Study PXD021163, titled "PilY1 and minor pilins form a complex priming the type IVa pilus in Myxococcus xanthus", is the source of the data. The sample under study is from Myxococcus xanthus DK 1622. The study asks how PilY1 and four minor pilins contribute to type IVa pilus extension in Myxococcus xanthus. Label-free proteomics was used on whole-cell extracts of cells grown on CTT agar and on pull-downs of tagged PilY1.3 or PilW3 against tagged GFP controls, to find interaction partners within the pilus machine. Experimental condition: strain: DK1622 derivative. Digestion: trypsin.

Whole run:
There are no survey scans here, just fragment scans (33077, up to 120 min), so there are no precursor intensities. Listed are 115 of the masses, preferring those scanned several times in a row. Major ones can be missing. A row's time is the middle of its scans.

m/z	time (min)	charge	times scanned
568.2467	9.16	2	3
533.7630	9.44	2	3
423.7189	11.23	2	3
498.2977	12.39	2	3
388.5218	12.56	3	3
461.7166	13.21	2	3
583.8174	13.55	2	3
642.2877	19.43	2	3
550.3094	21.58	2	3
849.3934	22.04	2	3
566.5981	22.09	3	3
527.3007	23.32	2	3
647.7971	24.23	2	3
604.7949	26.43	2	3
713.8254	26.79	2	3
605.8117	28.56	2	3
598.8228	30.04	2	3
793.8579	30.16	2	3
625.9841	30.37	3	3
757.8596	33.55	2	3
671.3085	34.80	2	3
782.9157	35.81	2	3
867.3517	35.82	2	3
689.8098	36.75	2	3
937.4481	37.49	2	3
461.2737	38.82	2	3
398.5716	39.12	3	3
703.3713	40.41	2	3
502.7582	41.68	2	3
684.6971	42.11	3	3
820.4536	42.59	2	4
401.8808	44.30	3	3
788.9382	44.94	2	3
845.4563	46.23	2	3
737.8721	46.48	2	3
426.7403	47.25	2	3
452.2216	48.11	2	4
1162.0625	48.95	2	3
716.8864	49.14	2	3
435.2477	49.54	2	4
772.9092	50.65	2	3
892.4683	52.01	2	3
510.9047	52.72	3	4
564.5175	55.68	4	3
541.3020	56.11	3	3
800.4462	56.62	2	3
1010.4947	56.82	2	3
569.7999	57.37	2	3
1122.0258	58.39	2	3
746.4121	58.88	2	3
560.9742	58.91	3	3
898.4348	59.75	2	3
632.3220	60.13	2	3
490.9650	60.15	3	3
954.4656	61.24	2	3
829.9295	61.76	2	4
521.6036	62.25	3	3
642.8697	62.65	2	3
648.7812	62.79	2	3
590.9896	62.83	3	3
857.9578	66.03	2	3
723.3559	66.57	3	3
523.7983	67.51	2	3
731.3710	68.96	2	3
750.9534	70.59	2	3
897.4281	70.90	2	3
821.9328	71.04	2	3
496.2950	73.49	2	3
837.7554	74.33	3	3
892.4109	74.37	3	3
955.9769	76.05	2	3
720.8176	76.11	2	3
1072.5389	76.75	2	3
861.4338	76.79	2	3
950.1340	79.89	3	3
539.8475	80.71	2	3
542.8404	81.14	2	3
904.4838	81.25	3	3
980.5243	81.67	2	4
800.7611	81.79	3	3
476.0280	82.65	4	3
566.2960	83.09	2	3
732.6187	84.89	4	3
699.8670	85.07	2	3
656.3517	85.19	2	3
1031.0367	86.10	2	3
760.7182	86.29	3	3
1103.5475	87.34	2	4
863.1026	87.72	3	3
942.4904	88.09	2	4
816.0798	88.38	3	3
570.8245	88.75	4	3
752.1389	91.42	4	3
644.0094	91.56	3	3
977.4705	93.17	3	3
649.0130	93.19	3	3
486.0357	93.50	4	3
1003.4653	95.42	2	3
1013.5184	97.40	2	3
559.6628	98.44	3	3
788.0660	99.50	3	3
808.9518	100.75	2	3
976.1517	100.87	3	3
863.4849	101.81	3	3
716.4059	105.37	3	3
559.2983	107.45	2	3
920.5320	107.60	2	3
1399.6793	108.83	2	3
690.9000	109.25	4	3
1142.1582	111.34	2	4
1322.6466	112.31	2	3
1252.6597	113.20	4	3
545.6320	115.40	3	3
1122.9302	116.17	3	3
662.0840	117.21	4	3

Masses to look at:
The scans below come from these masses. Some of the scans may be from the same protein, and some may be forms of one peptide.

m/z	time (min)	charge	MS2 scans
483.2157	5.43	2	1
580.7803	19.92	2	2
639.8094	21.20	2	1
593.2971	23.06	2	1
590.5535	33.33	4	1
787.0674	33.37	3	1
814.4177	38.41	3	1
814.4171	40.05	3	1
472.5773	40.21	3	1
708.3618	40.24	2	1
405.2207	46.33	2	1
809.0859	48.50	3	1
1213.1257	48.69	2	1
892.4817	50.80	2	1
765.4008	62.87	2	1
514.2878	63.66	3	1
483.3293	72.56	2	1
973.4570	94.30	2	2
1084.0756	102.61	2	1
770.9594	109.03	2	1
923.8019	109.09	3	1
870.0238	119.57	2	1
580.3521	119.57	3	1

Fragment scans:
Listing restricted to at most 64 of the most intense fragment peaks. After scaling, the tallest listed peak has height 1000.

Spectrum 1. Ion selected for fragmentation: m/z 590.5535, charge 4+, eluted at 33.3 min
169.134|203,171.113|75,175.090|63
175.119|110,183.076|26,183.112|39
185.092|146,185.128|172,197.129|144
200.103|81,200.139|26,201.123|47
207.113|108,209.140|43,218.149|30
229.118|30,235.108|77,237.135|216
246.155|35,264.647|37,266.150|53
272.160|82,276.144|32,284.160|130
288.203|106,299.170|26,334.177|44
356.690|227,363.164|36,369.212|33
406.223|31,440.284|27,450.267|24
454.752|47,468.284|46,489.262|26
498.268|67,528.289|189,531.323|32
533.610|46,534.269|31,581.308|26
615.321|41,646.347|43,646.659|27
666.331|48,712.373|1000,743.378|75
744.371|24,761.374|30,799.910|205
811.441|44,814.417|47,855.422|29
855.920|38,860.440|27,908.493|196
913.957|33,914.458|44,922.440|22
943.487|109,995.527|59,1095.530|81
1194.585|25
Suggested sequence: VAYAQVEPGIHVSGHASQPQQR (prob. 0.99)
Annotated peaks:
ion	m/z
y1	175.119
y4	528.289
y4²⁺	264.647
y6	743.378
y7	814.417
y10	1095.530
y11	1194.585
y12²⁺	666.331
y15²⁺	799.910
y15³⁺	533.610
y17²⁺	913.957
b2	171.113
b3	334.177
b7	761.374
y16-H2O²⁺	855.422
y16-NH3²⁺	855.920
AQV internal	299.170
YAQ internal	363.164
y17²⁺ M+1	914.458

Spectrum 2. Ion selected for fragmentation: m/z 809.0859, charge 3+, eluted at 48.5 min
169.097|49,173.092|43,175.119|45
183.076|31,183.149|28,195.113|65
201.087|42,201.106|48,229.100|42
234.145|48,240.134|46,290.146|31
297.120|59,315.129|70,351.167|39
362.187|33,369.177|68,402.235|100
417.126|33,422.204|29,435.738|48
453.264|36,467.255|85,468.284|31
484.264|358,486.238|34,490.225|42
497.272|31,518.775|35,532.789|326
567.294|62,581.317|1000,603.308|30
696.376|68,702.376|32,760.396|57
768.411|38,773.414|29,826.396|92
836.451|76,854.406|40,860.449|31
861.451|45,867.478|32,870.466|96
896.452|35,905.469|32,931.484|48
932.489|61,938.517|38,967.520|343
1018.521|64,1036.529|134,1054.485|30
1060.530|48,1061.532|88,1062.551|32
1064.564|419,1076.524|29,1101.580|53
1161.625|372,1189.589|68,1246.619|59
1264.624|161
Suggested sequence: EAPAAEKEPLPMPPPPAQTAPASK (prob. 0.99)
Annotated peaks:
ion	m/z
y2	234.145
y4	402.235
y7	702.376
y8	773.414
y9	870.466
y9²⁺	435.738
y10	967.520
y10²⁺	484.264
y11	1064.564
y11²⁺	532.789
y12	1161.625
y12²⁺	581.317
b2	201.087
b4	369.177
b8	826.396
b10	1036.529
b11²⁺	567.294
b12	1264.624
b2-H2O	183.076
b4-H2O	351.167
b5-H2O	422.204
b10-H2O	1018.521
b12-H2O	1246.619
a2	173.092
AP internal	169.097
PP internal	195.113
PM-CO internal	201.106
PM internal	229.100
APA internal	240.134
KEPL internal	468.284
PAAEK internal	497.272

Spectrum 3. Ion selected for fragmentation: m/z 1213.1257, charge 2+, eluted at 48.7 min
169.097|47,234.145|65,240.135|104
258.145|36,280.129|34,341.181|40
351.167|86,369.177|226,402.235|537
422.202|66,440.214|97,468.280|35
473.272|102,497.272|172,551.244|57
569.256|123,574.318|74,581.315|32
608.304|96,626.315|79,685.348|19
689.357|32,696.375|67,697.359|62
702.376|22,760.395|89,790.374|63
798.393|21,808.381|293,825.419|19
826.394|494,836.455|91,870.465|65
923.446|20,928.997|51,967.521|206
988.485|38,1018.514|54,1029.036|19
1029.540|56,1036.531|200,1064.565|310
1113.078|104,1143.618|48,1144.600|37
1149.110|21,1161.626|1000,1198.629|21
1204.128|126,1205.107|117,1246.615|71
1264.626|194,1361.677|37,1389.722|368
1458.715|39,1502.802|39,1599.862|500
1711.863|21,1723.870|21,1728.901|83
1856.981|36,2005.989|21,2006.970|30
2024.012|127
The same neutral mass as scan 2, at another charge and at about the same time. The peaks in common include scan 2's y2, y4, y7, y9, y10, y11, y12 and y12²⁺.
Suggested sequence: EAPAAEKEPLPMPPPPAQTAPASK (prob. 0.99)
Annotated peaks:
ion	m/z
y2	234.145
y4	402.235
y5	473.272
y6	574.318
y7	702.376
y9	870.465
y10	967.521
y11	1064.565
y12	1161.626
y12²⁺	581.315
y14	1389.722
y15	1502.802
y16	1599.862
y17	1728.901
y18	1856.981
y18²⁺	928.997
y20²⁺	1029.036
y22²⁺	1113.078
b4	369.177
b5	440.214
b6	569.256
b8	826.394
b9	923.446
b10	1036.531
b12	1264.626
b13	1361.677
b14	1458.715
b17	1723.870
b20	2024.012
y7-NH3	685.348
y12-H2O	1143.618
y12-NH3	1144.600
y17-NH3	1711.863
b3-H2O	280.129
b4-H2O	351.167
b5-H2O	422.202
b6-H2O	551.244
b8-H2O	808.381
b10-H2O	1018.514
b12-H2O	1246.615
b20-H2O	2005.989
b20-NH3	2006.970
a4	341.181
a8	798.393
precursor-H2O²⁺	1204.128
AP internal	169.097
APA internal	240.135
EK internal	258.145
KEPL internal	468.280
PAAEK internal	497.272
PAAEKE internal	626.315

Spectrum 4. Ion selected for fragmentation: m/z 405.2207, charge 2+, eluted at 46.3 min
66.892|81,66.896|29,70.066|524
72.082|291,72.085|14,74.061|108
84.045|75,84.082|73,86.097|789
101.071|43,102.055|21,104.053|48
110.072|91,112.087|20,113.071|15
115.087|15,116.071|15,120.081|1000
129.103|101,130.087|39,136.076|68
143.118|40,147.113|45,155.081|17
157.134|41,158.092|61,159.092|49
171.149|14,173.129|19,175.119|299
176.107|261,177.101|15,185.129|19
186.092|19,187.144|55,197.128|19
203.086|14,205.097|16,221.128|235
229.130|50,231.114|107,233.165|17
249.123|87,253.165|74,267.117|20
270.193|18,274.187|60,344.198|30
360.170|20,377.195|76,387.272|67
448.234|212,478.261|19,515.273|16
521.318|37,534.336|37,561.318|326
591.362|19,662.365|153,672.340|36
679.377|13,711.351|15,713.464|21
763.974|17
Suggested sequence: FTLAMAR (prob. 0.99)
Annotated peaks:
ion	m/z
y1	175.119
y3	377.195
y4	448.234
y5	561.318
y6	662.365
b2	249.123
y1-NH3	158.092
y2-NH3	229.130
y3-NH3	360.170
b2-H2O	231.114
b3-H2O	344.198
a2	221.128
LA-CO internal	157.134
LA internal	185.129
AM internal	203.086
imm T	74.061
imm L/I	86.097
imm M	104.053
imm R-NH3	112.087
imm F	120.081
Probably mixed in: LRPPGTGFIVR, 3+, precursor 404.91. Ions: b2 270.193, y2 274.187, y3 387.272, b5 521.318, y4 534.336, y5 591.362

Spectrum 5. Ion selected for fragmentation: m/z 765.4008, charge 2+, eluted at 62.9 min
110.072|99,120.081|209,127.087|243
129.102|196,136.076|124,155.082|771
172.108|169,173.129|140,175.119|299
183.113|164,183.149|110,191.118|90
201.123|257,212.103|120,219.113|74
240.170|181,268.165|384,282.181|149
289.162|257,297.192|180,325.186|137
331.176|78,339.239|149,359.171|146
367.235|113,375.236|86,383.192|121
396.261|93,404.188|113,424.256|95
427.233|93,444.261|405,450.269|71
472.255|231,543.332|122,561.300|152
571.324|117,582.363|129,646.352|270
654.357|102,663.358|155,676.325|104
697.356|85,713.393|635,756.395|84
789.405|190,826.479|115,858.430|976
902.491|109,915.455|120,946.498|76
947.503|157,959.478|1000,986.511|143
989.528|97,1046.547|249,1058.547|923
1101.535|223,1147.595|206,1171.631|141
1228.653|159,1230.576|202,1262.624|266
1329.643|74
Suggested sequence: FGPGLVTPDTLQER (prob. 0.99)
Annotated peaks:
ion	m/z
y1	175.119
y5	646.352
y7	858.430
y8	959.478
y9	1058.547
y10	1171.631
y11	1228.653
y12²⁺	663.358
b4	359.171
b5	472.255
b6	571.324
b7-H2O	654.357
a4	331.176
a5	444.261
a6	543.332
precursor-H2O²⁺	756.395
GPG internal	212.103
PGL internal	268.165
GPGL internal	325.186
PGLV internal	367.235
imm F	120.081

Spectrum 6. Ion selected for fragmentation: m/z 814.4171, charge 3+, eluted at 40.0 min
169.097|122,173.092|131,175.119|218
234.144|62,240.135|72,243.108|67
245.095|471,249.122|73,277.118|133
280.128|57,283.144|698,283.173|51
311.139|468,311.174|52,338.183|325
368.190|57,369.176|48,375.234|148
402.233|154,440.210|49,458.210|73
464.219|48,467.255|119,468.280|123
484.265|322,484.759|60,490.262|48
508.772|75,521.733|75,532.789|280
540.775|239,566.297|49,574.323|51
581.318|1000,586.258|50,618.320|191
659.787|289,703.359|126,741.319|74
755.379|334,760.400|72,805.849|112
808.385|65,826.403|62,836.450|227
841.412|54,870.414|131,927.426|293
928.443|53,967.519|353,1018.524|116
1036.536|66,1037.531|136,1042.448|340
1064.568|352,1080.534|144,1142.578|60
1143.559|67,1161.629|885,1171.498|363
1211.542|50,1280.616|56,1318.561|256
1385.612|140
Against scan 3, this peptide measures about 15.99 Da heavier. The peaks in common include that scan's b10, y2, y4, y6, y10, y11, y12 and y12²⁺. Moved by the same mass: scan 3's b12 to 1280.616.
Suggested sequence: EAPAAEKEPLPM[Oxidation]PPPPAQTAPASK (prob. 0.90)
Annotated peaks:
ion	m/z
y2	234.144
y4	402.233
y6	574.323
y10	967.519
y10²⁺	484.265
y11	1064.568
y11²⁺	532.789
y12	1161.629
y12²⁺	581.318
y14²⁺	703.359
b4	369.176
b5	440.210
b8	826.403
b10	1036.536
b12	1280.616
b3-H2O	280.128
b8-H2O	808.385
b10-H2O	1018.524
a2	173.092
APA internal	240.135
APAA internal	311.174
KEPL internal	468.280
Probably mixed in: FYFEDGDHQDTVR, 2+, precursor 814.85. Ions: y1 175.119, b2 311.139, y3 375.234, b3 458.210, y4 490.262, y5 618.320, y6 755.379, y8 927.426, y9 1042.448, y10 1171.498, y11 1318.561

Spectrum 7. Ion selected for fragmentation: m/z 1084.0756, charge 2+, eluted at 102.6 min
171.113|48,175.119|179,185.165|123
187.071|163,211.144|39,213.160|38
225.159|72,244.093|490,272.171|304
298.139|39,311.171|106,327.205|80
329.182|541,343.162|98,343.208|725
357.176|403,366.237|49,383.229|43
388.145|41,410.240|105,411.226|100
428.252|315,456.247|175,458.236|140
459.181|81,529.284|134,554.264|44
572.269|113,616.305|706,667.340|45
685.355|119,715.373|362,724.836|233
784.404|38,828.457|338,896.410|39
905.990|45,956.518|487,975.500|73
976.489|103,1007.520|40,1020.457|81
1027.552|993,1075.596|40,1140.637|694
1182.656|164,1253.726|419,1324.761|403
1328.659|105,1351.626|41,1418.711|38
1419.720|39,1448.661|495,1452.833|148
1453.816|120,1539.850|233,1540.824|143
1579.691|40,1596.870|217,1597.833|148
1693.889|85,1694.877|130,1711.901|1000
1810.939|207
Suggested sequence: GEGLVDGSQALLAQLVSADAPR (prob. 0.99)
Annotated peaks:
ion	m/z
y1	175.119
y2	272.171
y3	343.208
y4	458.236
y6	616.305
y7	715.373
y8	828.457
y9	956.518
y10	1027.552
y11	1140.637
y12	1253.726
y13	1324.761
y14	1452.833
y15	1539.850
y16	1596.870
y17	1711.901
y18²⁺	905.990
b2	187.071
b3	244.093
b4	357.176
b5	456.247
y17-H2O	1693.889
y17-NH3	1694.877
b10-H2O	896.410
a4	329.182
a5	428.252
GL internal	171.113
LV-CO internal	185.165
LV internal	213.160
DGSQ internal	388.145

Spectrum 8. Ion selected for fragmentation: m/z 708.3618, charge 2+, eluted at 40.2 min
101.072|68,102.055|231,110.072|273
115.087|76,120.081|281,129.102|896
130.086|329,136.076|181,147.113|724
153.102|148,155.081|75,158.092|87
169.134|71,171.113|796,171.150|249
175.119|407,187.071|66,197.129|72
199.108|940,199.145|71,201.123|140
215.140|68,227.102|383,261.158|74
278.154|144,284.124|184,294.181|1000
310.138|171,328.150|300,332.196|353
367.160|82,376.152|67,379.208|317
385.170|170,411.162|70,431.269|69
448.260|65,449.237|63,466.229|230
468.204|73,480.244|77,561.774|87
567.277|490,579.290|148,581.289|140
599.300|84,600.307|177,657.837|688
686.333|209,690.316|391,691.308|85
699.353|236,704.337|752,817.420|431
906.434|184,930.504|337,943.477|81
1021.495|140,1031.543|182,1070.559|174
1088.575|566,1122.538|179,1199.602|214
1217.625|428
Suggested sequence: TPEGTLIHTGDFK (prob. 0.99)
Annotated peaks:
ion	m/z
y1	147.113
y2	294.181
y4	466.229
y5	567.277
y6	704.337
y7	817.420
y8	930.504
y9	1031.543
y10	1088.575
y11	1217.625
y12²⁺	657.837
b2	199.108
b3	328.150
b4	385.170
b6	599.300
b11	1122.538
b11²⁺	561.774
y1-H2O	129.102
y1-NH3	130.086
y10-H2O	1070.559
y11-H2O	1199.602
y11-H2O²⁺	600.307
b3-H2O	310.138
b4-H2O	367.160
b5-H2O	468.204
b6-H2O	581.289
a2	171.113
precursor-H2O²⁺	699.353
EG internal	187.071
TL-H2O internal	197.129
TL internal	215.140
PE internal	227.102
PEG internal	284.124
HTGD internal	411.162
imm E	102.055
imm H	110.072
imm F	120.081

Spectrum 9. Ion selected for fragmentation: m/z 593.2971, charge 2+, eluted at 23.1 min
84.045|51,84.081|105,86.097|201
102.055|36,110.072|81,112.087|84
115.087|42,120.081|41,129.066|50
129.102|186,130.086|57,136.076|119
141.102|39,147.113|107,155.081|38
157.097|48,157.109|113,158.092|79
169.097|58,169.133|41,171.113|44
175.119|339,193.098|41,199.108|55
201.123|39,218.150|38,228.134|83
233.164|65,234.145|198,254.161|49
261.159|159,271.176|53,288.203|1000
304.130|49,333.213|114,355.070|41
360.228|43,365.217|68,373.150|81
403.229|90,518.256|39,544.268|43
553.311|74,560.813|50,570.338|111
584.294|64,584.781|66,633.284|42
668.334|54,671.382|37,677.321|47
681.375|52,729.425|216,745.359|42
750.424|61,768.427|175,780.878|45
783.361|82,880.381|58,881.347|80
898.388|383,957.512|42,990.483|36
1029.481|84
Suggested sequence: RPALDDDDLR (prob. 0.99)
Annotated peaks:
ion	m/z
y1	175.119
y2	288.203
y3	403.229
y4	518.256
y5	633.284
y9	1029.481
b2	254.161
b5	553.311
b6	668.334
b7	783.361
b8	898.388
y1-H2O	157.109
y1-NH3	158.092
y2-NH3	271.176
b8-H2O	880.381
precursor-H2O²⁺	584.294
precursor-NH3²⁺	584.781
PA-CO internal	141.102
PA internal	169.097
imm L/I	86.097
imm R-NH3	112.087

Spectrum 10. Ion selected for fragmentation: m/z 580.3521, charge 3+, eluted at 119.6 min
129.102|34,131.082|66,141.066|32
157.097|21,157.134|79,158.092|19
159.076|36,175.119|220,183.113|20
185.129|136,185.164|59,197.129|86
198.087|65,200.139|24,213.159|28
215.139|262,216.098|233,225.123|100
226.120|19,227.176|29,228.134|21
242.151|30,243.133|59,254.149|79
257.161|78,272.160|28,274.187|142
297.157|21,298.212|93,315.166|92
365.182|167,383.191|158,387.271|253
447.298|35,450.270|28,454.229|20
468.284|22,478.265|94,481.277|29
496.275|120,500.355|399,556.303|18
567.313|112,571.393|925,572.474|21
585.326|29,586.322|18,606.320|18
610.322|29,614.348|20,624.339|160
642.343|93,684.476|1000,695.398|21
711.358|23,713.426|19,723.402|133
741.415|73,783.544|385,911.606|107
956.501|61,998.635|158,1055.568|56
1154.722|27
Suggested sequence: ELGTLAGVSQVLALLVR (prob. 0.99)
Annotated peaks:
ion	m/z
y1	175.119
y2	274.187
y3	387.271
y4	500.355
y5	571.393
y6	684.476
y7	783.544
y8	911.606
y9	998.635
y11	1154.722
b2	243.133
b6	585.326
b7	642.343
b8	741.415
b10	956.501
b11	1055.568
y1-NH3	158.092
y2-NH3	257.161
b2-H2O	225.123
b4-H2O	383.191
b5-H2O	496.275
b6-H2O	567.313
b7-H2O	624.339
b8-H2O	723.402
a2	215.139
a3	272.160
a7	614.348
GV-CO internal	129.102
GT-CO internal	131.082
GT-H2O internal	141.066
GV internal	157.097
LA-CO internal	157.134
GT internal	159.076
LA internal	185.129
VL-CO internal	185.164
SQ-H2O internal	198.087
QV-CO internal	200.139
VL internal	213.159
SQ internal	216.098
LL internal	227.176
QV internal	228.134
LAG internal	242.151
VSQ-H2O internal	297.157
LAL internal	298.212
VSQ internal	315.166

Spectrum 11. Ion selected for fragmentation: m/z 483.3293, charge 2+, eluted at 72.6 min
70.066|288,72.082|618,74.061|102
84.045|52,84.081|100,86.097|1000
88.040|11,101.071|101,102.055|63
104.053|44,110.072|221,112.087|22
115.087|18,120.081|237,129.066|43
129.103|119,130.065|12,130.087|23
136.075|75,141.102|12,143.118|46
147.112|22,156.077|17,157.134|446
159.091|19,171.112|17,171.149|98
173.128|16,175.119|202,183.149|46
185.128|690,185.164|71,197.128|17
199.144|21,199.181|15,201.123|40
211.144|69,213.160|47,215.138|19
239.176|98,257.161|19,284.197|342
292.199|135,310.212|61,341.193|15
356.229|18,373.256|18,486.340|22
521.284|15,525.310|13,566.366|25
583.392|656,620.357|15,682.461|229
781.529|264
Suggested sequence: ALVVPLVVR (prob. 0.99)
Annotated peaks:
ion	m/z
y1	175.119
y3	373.256
y4	486.340
y5	583.392
y5²⁺	292.199
y6	682.461
y7	781.529
b2	185.128
b3	284.197
y2-NH3	257.161
y3-NH3	356.229
y5-NH3	566.366
a2	157.134
VV-CO internal	171.149
PL-CO internal	183.149
LV-CO internal	185.164
VP internal	197.128
VV internal	199.144
PL internal	211.144
LV internal	213.160
VPL internal	310.212
imm P	70.066
imm V	72.082
imm L/I	86.097
imm R-NH3	112.087

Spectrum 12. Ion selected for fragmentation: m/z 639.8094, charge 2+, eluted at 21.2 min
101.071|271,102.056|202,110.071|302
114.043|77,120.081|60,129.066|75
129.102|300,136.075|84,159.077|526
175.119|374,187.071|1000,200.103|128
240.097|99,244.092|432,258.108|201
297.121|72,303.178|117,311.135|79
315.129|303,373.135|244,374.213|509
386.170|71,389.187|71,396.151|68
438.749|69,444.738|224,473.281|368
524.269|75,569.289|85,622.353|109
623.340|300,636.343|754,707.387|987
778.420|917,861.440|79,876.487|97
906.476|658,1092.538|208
Suggested sequence: DAGEQAAYVAQR (prob. 0.99)
Annotated peaks:
ion	m/z
y1	175.119
y2	303.178
y3	374.213
y4	473.281
y5	636.343
y6	707.387
y7	778.420
y8	906.476
y10	1092.538
b2	187.071
b3	244.092
b4	373.135
a2	159.077
AG internal	129.066
QA internal	200.103
EQ-H2O internal	240.097
EQ internal	258.108
GEQ-H2O internal	297.121
GEQ internal	315.129
imm Q	101.071
imm E	102.056
imm Y	136.075

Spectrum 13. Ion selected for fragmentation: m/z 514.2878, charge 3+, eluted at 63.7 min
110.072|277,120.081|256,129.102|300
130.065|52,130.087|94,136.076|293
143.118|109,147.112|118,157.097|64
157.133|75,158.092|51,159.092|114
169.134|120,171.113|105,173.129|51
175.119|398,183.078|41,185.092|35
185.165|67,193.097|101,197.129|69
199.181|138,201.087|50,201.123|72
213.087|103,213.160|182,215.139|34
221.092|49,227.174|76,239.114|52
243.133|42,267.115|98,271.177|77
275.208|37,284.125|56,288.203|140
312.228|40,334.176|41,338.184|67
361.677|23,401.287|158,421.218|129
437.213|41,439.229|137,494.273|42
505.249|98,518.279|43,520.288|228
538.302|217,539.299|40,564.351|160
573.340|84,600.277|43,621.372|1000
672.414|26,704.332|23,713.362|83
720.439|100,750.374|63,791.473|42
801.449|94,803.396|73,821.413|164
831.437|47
Suggested sequence: VTHTVPDAVGYILR (prob. 0.99)
Annotated peaks:
ion	m/z
y1	175.119
y2	288.203
y3	401.287
y4	564.351
y5	621.372
y6	720.439
y7	791.473
b2	201.123
b3	338.184
b4	439.229
b5	538.302
b7	750.374
b8	821.413
y1-NH3	158.092
y2-NH3	271.177
b4-H2O	421.218
b5-H2O	520.288
b8-H2O	803.396
a2	173.129
VG-CO internal	129.102
AV-CO internal	143.118
VG internal	157.097
VP-CO internal	169.134
AV internal	171.113
PD-CO internal	185.092
GY-CO internal	193.097
VP internal	197.129
IL-CO internal	199.181
PD internal	213.087
GY internal	221.092
IL internal	227.174
TH internal	239.114
PDA internal	284.125
GYI internal	334.176
imm H	110.072
imm Y	136.076

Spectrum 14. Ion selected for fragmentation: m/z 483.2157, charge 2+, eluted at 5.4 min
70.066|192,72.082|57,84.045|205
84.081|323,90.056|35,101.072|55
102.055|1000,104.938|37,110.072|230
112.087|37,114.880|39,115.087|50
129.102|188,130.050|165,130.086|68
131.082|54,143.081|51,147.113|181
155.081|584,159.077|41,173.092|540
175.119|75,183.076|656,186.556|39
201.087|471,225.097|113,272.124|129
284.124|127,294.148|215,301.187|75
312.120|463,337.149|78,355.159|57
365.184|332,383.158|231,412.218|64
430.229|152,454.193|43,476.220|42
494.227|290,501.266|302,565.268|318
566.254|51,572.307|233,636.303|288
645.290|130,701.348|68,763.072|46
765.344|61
Suggested sequence: EAEAAEAM[Oxidation]K (prob. 0.99)
Annotated peaks:
ion	m/z
y1	147.113
y2	294.148
y3	365.184
y4	494.227
y5	565.268
y6	636.303
y7	765.344
b2	201.087
y1-H2O	129.102
y1-NH3	130.086
y3-CH4SO	301.187
y4-CH4SO	430.229
y4-H2O	476.220
y5-CH4SO	501.266
y6-CH4SO	572.307
y7-CH4SO	701.348
b2-H2O	183.076
b3-H2O	312.120
b4-H2O	383.158
b5-H2O	454.193
a1	102.055
a2	173.092
AA-CO internal	115.087
AA internal	143.081
AEA internal	272.124
imm E-H2O	84.045
imm K-NH3	84.081

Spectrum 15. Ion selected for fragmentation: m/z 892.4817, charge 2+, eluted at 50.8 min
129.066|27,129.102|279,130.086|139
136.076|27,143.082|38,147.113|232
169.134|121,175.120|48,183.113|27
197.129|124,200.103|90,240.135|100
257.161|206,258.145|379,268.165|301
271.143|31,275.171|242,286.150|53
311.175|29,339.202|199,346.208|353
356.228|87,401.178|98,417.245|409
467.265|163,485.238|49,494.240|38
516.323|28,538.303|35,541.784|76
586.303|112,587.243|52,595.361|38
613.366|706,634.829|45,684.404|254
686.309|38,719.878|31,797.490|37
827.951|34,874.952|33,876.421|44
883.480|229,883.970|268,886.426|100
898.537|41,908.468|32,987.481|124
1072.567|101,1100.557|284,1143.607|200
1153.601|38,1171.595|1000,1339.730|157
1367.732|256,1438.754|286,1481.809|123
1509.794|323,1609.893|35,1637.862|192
Suggested sequence: ERDGEVSLTLAPVAAQK (prob. 0.99)
Annotated peaks:
ion	m/z
y1	147.113
y2	275.171
y3	346.208
y4	417.245
y6	613.366
y7	684.404
y8	797.490
y9	898.537
y16²⁺	827.951
b2	286.150
b3	401.178
b5	587.243
b6	686.309
b8	886.426
b9	987.481
b9²⁺	494.240
b10	1100.557
b11	1171.595
b11²⁺	586.303
b12²⁺	634.829
b13	1367.732
b14	1438.754
b14²⁺	719.878
b15	1509.794
b16	1637.862
y1-H2O	129.102
y1-NH3	130.086
y2-H2O	257.161
y2-NH3	258.145
b9-H2O²⁺	485.238
b10-H2O²⁺	541.784
a10	1072.567
a11	1143.607
a13	1339.730
precursor-H2O²⁺	883.480
precursor-NH3²⁺	883.970
AA internal	143.082
PV-CO internal	169.134
PV internal	197.129
AQ internal	200.103
APV internal	268.165
APVA internal	339.202
PVAAQ internal	467.265

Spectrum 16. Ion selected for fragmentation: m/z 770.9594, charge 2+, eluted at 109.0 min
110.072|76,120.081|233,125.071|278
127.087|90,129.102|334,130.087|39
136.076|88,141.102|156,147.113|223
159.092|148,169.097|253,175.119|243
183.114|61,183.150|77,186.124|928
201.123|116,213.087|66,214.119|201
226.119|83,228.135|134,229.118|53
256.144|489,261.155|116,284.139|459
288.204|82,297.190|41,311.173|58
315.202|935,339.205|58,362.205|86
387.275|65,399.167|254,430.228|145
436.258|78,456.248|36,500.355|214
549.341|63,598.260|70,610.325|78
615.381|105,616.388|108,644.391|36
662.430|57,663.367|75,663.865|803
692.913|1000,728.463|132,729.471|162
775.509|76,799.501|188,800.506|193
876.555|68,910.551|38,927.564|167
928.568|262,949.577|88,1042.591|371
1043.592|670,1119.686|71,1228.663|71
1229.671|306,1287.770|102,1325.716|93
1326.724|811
Suggested sequence: GVPPAGILLLTFTNK (prob. 0.99)
Annotated peaks:
ion	m/z
y1	147.113
y2	261.155
y3	362.205
y5	610.325
y8	949.577
y10	1119.686
y12	1287.770
y12²⁺	644.391
y13²⁺	692.913
y1-NH3	130.087
b9-H2O	800.506
a2	129.102
imm F	120.081
Probably mixed in: NVPWDQALDLVLR, 2+, precursor 769.92. Ions: y1 175.119, b2 214.119, y2 288.204, b3 311.173, y3 387.275, y4 500.355, y5 615.381, y8 927.564, y9 1042.591

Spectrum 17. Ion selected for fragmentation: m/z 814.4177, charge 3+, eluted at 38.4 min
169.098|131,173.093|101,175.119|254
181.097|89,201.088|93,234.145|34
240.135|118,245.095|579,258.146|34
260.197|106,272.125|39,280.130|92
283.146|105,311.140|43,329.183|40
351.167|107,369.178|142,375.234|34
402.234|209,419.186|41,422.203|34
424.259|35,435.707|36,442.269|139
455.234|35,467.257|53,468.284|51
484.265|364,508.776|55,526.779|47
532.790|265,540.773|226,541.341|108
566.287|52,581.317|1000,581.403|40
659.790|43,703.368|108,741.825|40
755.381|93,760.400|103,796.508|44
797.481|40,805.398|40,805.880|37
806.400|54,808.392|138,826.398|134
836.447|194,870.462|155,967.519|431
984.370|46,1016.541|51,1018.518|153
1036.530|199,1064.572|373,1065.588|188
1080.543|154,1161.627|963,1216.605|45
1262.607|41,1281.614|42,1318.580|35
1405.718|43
Same precursor as scan 6, but 2 min earlier. The peaks in common include scan 6's y4, y10, y10²⁺, y11, y11²⁺, y12, y12²⁺ and y14²⁺.
Suggested sequence: EAPAAEKEPLPM[Oxidation]PPPPAQTAPASK (prob. 0.90)
Annotated peaks:
ion	m/z
y2	234.145
y4	402.234
y9	870.462
y10	967.519
y10²⁺	484.265
y11	1064.572
y11²⁺	532.790
y12	1161.627
y12²⁺	581.317
y14	1405.718
y14²⁺	703.368
b2	201.088
b4	369.178
b8	826.398
b10	1036.530
b3-H2O	280.130
b4-H2O	351.167
b5-H2O	422.203
b8-H2O	808.392
b10-H2O	1018.518
b12-H2O	1262.607
a2	173.093
AP internal	169.098
APA internal	240.135
PM[Oxidation] internal	245.095
EK internal	258.146
AAE internal	272.125
AEK internal	329.183
PLPM[Oxidation] internal	455.234
KEPL internal	468.284

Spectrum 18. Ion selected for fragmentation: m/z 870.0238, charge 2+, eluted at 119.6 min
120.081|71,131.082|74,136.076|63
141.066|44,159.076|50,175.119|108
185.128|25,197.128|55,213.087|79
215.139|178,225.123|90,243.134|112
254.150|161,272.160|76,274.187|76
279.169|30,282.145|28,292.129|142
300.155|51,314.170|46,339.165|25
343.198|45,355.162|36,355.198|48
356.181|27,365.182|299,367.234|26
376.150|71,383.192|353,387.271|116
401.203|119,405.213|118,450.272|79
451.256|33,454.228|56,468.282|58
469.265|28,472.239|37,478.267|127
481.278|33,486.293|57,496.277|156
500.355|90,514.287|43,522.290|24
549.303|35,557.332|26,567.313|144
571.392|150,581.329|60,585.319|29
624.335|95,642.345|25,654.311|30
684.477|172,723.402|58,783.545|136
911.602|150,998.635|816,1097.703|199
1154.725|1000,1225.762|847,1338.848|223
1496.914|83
Same neutral mass as scan 10, at another charge and at about the same time. Shared peaks include scan 10's y3, y4, y5, y6, y7, y8, y9 and y11.
Suggested sequence: ELGTLAGVSQVLALLVR (prob. 0.99)
Annotated peaks:
ion	m/z
y1	175.119
y2	274.187
y3	387.271
y4	500.355
y5	571.392
y6	684.477
y7	783.545
y8	911.602
y9	998.635
y10	1097.703
y11	1154.725
y12	1225.762
y13	1338.848
y15	1496.914
b2	243.134
b3	300.155
b4	401.203
b5	514.287
b6	585.319
b7	642.345
b2-H2O	225.123
b3-H2O	282.145
b4-H2O	383.192
b5-H2O	496.277
b6-H2O	567.313
b7-H2O	624.335
b8-H2O	723.402
a2	215.139
a3	272.160
a5	486.293
a6	557.332
GT-CO internal	131.082
GT-H2O internal	141.066
GT internal	159.076
LA internal	185.128
GTLA internal	343.198

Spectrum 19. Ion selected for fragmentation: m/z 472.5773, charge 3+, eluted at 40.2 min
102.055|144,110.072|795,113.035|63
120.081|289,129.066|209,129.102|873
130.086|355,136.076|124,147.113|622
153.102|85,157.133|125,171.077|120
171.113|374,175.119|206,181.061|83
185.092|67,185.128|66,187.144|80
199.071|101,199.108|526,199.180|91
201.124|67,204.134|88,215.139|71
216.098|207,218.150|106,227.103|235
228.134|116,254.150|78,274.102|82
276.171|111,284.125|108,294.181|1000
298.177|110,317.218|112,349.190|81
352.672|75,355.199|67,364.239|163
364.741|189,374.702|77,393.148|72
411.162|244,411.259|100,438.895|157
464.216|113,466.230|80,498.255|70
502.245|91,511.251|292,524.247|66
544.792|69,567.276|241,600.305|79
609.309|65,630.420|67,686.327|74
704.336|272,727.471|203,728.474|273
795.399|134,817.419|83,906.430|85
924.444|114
The same neutral mass as scan 8, at another charge and at about the same time. Recurring here: scan 8's b2, y1, y2, y4, y5, y6 and y7.
Suggested sequence: TPEGTLIHTGDFK (prob. 0.99)
Annotated peaks:
ion	m/z
y1	147.113
y2	294.181
y4	466.230
y5	567.276
y6	704.336
y6²⁺	352.672
y7	817.419
y10²⁺	544.792
y11²⁺	609.309
y12³⁺	438.895
b2	199.108
y1-H2O	129.102
y1-NH3	130.086
y2-H2O	276.171
y6-H2O	686.327
y11-H2O²⁺	600.305
a2	171.113
TL-CO internal	187.144
TL internal	215.139
PE internal	227.103
TGD internal	274.102
PEG internal	284.125
HTGD internal	411.162
PEGTL internal	498.255
imm E	102.055
imm H	110.072
imm F	120.081

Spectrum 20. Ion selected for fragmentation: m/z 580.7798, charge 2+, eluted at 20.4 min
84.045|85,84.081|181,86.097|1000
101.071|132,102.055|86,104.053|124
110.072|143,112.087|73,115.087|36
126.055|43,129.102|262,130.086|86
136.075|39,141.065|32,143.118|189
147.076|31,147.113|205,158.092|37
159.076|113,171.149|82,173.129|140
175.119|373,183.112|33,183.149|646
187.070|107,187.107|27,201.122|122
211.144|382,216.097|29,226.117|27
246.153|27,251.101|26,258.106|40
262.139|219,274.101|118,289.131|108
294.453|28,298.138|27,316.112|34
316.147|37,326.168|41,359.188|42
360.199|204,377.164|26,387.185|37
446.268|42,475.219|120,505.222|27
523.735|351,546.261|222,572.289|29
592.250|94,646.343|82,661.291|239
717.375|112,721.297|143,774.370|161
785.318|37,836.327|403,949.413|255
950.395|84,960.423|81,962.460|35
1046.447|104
Suggested sequence: LSDALDADGQR (prob. 0.99)
Annotated peaks:
ion	m/z
y1	175.119
y3	360.199
y4	475.219
y5	546.261
y6	661.291
y7	774.370
y9	960.423
b2	201.122
b3	316.147
b4	387.185
y1-NH3	158.092
b2-H2O	183.112
b3-H2O	298.138
a2	173.129
a4	359.188
SDA internal	274.101
imm Q-NH3	84.045
imm L/I	86.097
imm Q	101.071
imm R-NH3	112.087

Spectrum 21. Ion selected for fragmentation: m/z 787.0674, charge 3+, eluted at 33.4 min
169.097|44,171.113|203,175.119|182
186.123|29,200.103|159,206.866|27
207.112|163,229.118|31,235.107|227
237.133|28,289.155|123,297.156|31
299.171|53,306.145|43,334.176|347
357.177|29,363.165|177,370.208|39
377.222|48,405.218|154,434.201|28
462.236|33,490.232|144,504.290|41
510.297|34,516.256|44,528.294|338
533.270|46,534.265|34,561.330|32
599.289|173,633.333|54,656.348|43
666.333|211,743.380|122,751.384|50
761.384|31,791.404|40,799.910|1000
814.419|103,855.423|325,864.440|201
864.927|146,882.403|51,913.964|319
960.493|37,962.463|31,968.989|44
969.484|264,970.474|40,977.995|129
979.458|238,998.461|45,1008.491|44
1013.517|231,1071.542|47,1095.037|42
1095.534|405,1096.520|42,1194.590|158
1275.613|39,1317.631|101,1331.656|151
The same neutral mass as scan 1, at another charge and at about the same time. Shared peaks include that scan's y4, y6, y7, y10, y11, y12²⁺, y15²⁺ and y17²⁺.
Suggested sequence: VAYAQVEPGIHVSGHASQPQQR (prob. 0.99)
Annotated peaks:
ion	m/z
y1	175.119
y4	528.294
y5	656.348
y6	743.380
y7	814.419
y9	1008.491
y10	1095.534
y11	1194.590
y12	1331.656
y12²⁺	666.333
y14²⁺	751.384
y15²⁺	799.910
y16²⁺	864.440
y17²⁺	913.964
y18²⁺	977.995
y19²⁺	1013.517
y20²⁺	1095.037
b2	171.113
b3	334.176
b4	405.218
b5	533.270
b7	761.384
y15-NH3²⁺	791.404
y16-H2O²⁺	855.423
y18-H2O²⁺	968.989
y18-NH3²⁺	969.484
a4	377.222
AQ internal	200.103
AY-CO internal	207.112
VE internal	229.118
AY internal	235.107
HV internal	237.133
AQV internal	299.171
AYA internal	306.145
QVE internal	357.177
YAQ internal	363.165
AYAQ internal	434.201
YAQV internal	462.236
PGIHV internal	504.290

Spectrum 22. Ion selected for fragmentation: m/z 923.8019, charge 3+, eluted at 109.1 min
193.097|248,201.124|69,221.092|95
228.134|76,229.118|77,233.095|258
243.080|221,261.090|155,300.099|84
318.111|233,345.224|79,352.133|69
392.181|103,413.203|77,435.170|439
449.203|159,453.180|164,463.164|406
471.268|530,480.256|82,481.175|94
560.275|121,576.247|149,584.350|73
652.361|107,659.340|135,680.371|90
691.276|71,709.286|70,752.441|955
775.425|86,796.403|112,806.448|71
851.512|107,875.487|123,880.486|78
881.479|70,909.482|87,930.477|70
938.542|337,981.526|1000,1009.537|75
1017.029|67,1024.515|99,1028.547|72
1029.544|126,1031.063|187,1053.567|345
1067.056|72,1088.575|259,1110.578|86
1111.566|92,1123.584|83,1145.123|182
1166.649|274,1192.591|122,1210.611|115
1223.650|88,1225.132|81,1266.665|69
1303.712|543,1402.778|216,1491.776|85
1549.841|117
Suggested sequence: EMGYLDVPDSLFVHLDSVPALPAQR (prob. 0.99)
Annotated peaks:
ion	m/z
y4	471.268
y5	584.350
y7	752.441
y8	851.512
y9	938.542
y10	1053.567
y11	1166.649
y12	1303.712
y12²⁺	652.361
y13	1402.778
y14	1549.841
y14²⁺	775.425
y16²⁺	875.487
y18²⁺	981.526
y19²⁺	1031.063
y20²⁺	1088.575
y21²⁺	1145.123
b2	261.090
b3	318.111
b4	481.175
b6	709.286
b2-H2O	243.080
b3-H2O	300.099
b4-H2O	463.164
b5-H2O	576.247
b6-H2O	691.276
a2	233.095
a4	453.180
GY-CO internal	193.097
SL internal	201.124
GY internal	221.092
LD internal	229.118
MGY internal	352.133
YLD internal	392.181
PDSL internal	413.203
GYLD internal	449.203
PDSLF internal	560.275
PDSLFV internal	659.340

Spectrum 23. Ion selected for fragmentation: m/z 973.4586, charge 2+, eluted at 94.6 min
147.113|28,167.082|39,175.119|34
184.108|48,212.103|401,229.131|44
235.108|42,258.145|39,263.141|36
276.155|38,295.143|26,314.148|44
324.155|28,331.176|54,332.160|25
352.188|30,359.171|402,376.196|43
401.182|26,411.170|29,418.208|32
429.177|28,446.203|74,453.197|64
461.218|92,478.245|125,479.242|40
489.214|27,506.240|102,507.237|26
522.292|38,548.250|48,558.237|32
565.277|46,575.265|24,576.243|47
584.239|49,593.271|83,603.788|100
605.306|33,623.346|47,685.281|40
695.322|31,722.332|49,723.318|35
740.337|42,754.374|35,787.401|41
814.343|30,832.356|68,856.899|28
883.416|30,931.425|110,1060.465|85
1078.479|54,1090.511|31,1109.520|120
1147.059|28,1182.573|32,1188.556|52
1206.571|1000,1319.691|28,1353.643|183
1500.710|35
Suggested sequence: FSPNFFPPEEMTFVEK (prob. 0.99)
Annotated peaks:
ion	m/z
y1	147.113
y2	276.155
y4	522.292
y5	623.346
y6	754.374
y7	883.416
y9	1109.520
y10	1206.571
y10²⁺	603.788
y11	1353.643
y12	1500.710
b2	235.108
b3	332.160
b4	446.203
b5	593.271
b6	740.337
y2-H2O	258.145
y10-H2O	1188.556
b3-H2O	314.148
b4-NH3	429.177
b5-H2O	575.265
b5-NH3	576.243
b6-H2O	722.332
b6-NH3	723.318
a4	418.208
a5	565.277
PN-CO internal	184.108
PN internal	212.103
FF internal	295.143
PPE internal	324.155
PNF internal	359.171
PPEE internal	453.197
PNFF internal	506.240
PPEEM internal	584.239
PPEEMT internal	685.281

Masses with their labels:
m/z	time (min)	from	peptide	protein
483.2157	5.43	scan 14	EAEAAEAM[Oxidation]K	PEGA domain-containing protein (Q1D0E3)
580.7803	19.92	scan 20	LSDALDADGQR	PEGA domain-containing protein (Q1D0E3)
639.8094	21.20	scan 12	DAGEQAAYVAQR	DNA 3'-5' helicase (Q1D6Q4)
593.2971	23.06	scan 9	RPALDDDDLR	PEGA domain-containing protein (Q1D0E3)
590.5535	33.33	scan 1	VAYAQVEPGIHVSGHASQPQQR	rnj
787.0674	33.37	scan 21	VAYAQVEPGIHVSGHASQPQQR	rnj
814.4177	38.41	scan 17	EAPAAEKEPLPM[Oxidation]PPPPAQTAPASK	PEGA domain-containing protein (Q1D0E3)
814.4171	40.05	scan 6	EAPAAEKEPLPM[Oxidation]PPPPAQTAPASK	PEGA domain-containing protein (Q1D0E3)
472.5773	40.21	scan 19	TPEGTLIHTGDFK	rnj
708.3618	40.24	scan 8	TPEGTLIHTGDFK	rnj
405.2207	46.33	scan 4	FTLAMAR	rnj
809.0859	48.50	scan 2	EAPAAEKEPLPMPPPPAQTAPASK	PEGA domain-containing protein (Q1D0E3)
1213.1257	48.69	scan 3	EAPAAEKEPLPMPPPPAQTAPASK	PEGA domain-containing protein (Q1D0E3)
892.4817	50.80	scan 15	ERDGEVSLTLAPVAAQK	PEGA domain-containing protein (Q1D0E3)
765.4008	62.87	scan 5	FGPGLVTPDTLQER	rnj
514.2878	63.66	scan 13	VTHTVPDAVGYILR	rnj
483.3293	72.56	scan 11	ALVVPLVVR	rnj
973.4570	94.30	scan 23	FSPNFFPPEEMTFVEK	PEGA domain-containing protein (Q1D0E3)
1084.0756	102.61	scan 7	GEGLVDGSQALLAQLVSADAPR	PEGA domain-containing protein (Q1D0E3)
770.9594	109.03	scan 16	GVPPAGILLLTFTNK	DNA 3'-5' helicase (Q1D6Q4)
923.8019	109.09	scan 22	EMGYLDVPDSLFVHLDSVPALPAQR	rnj
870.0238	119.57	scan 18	ELGTLAGVSQVLALLVR	PEGA domain-containing protein (Q1D0E3)
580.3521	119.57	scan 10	ELGTLAGVSQVLALLVR	PEGA domain-containing protein (Q1D0E3)

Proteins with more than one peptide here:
- Scans 1, 4, 5, 8, 11, 13, 19, 21 and 22: 7 peptides of Ribonuclease J (rnj, Q1DC87). These scans cover residues 92-98, 132-158, 261-285, 347-368, 438-451 and 537-545 of its 546 residues.
- Scans 2, 3, 6, 7, 9, 10, 14, 15, 17, 18, 20 and 23: 8 peptides of PEGA domain-containing protein (MXAN_5743, Q1D0E3). These scans cover residues 92-102, 108-116, 189-204, 266-282, 306-322, 355-376, 504-527 and 597-606 of its 608 residues.
- Scans 12 and 16: 2 peptides of DNA 3'-5' helicase (MXAN_3472, Q1D6Q4). These scans cover residues 65-79 and 347-358 of its 692 residues.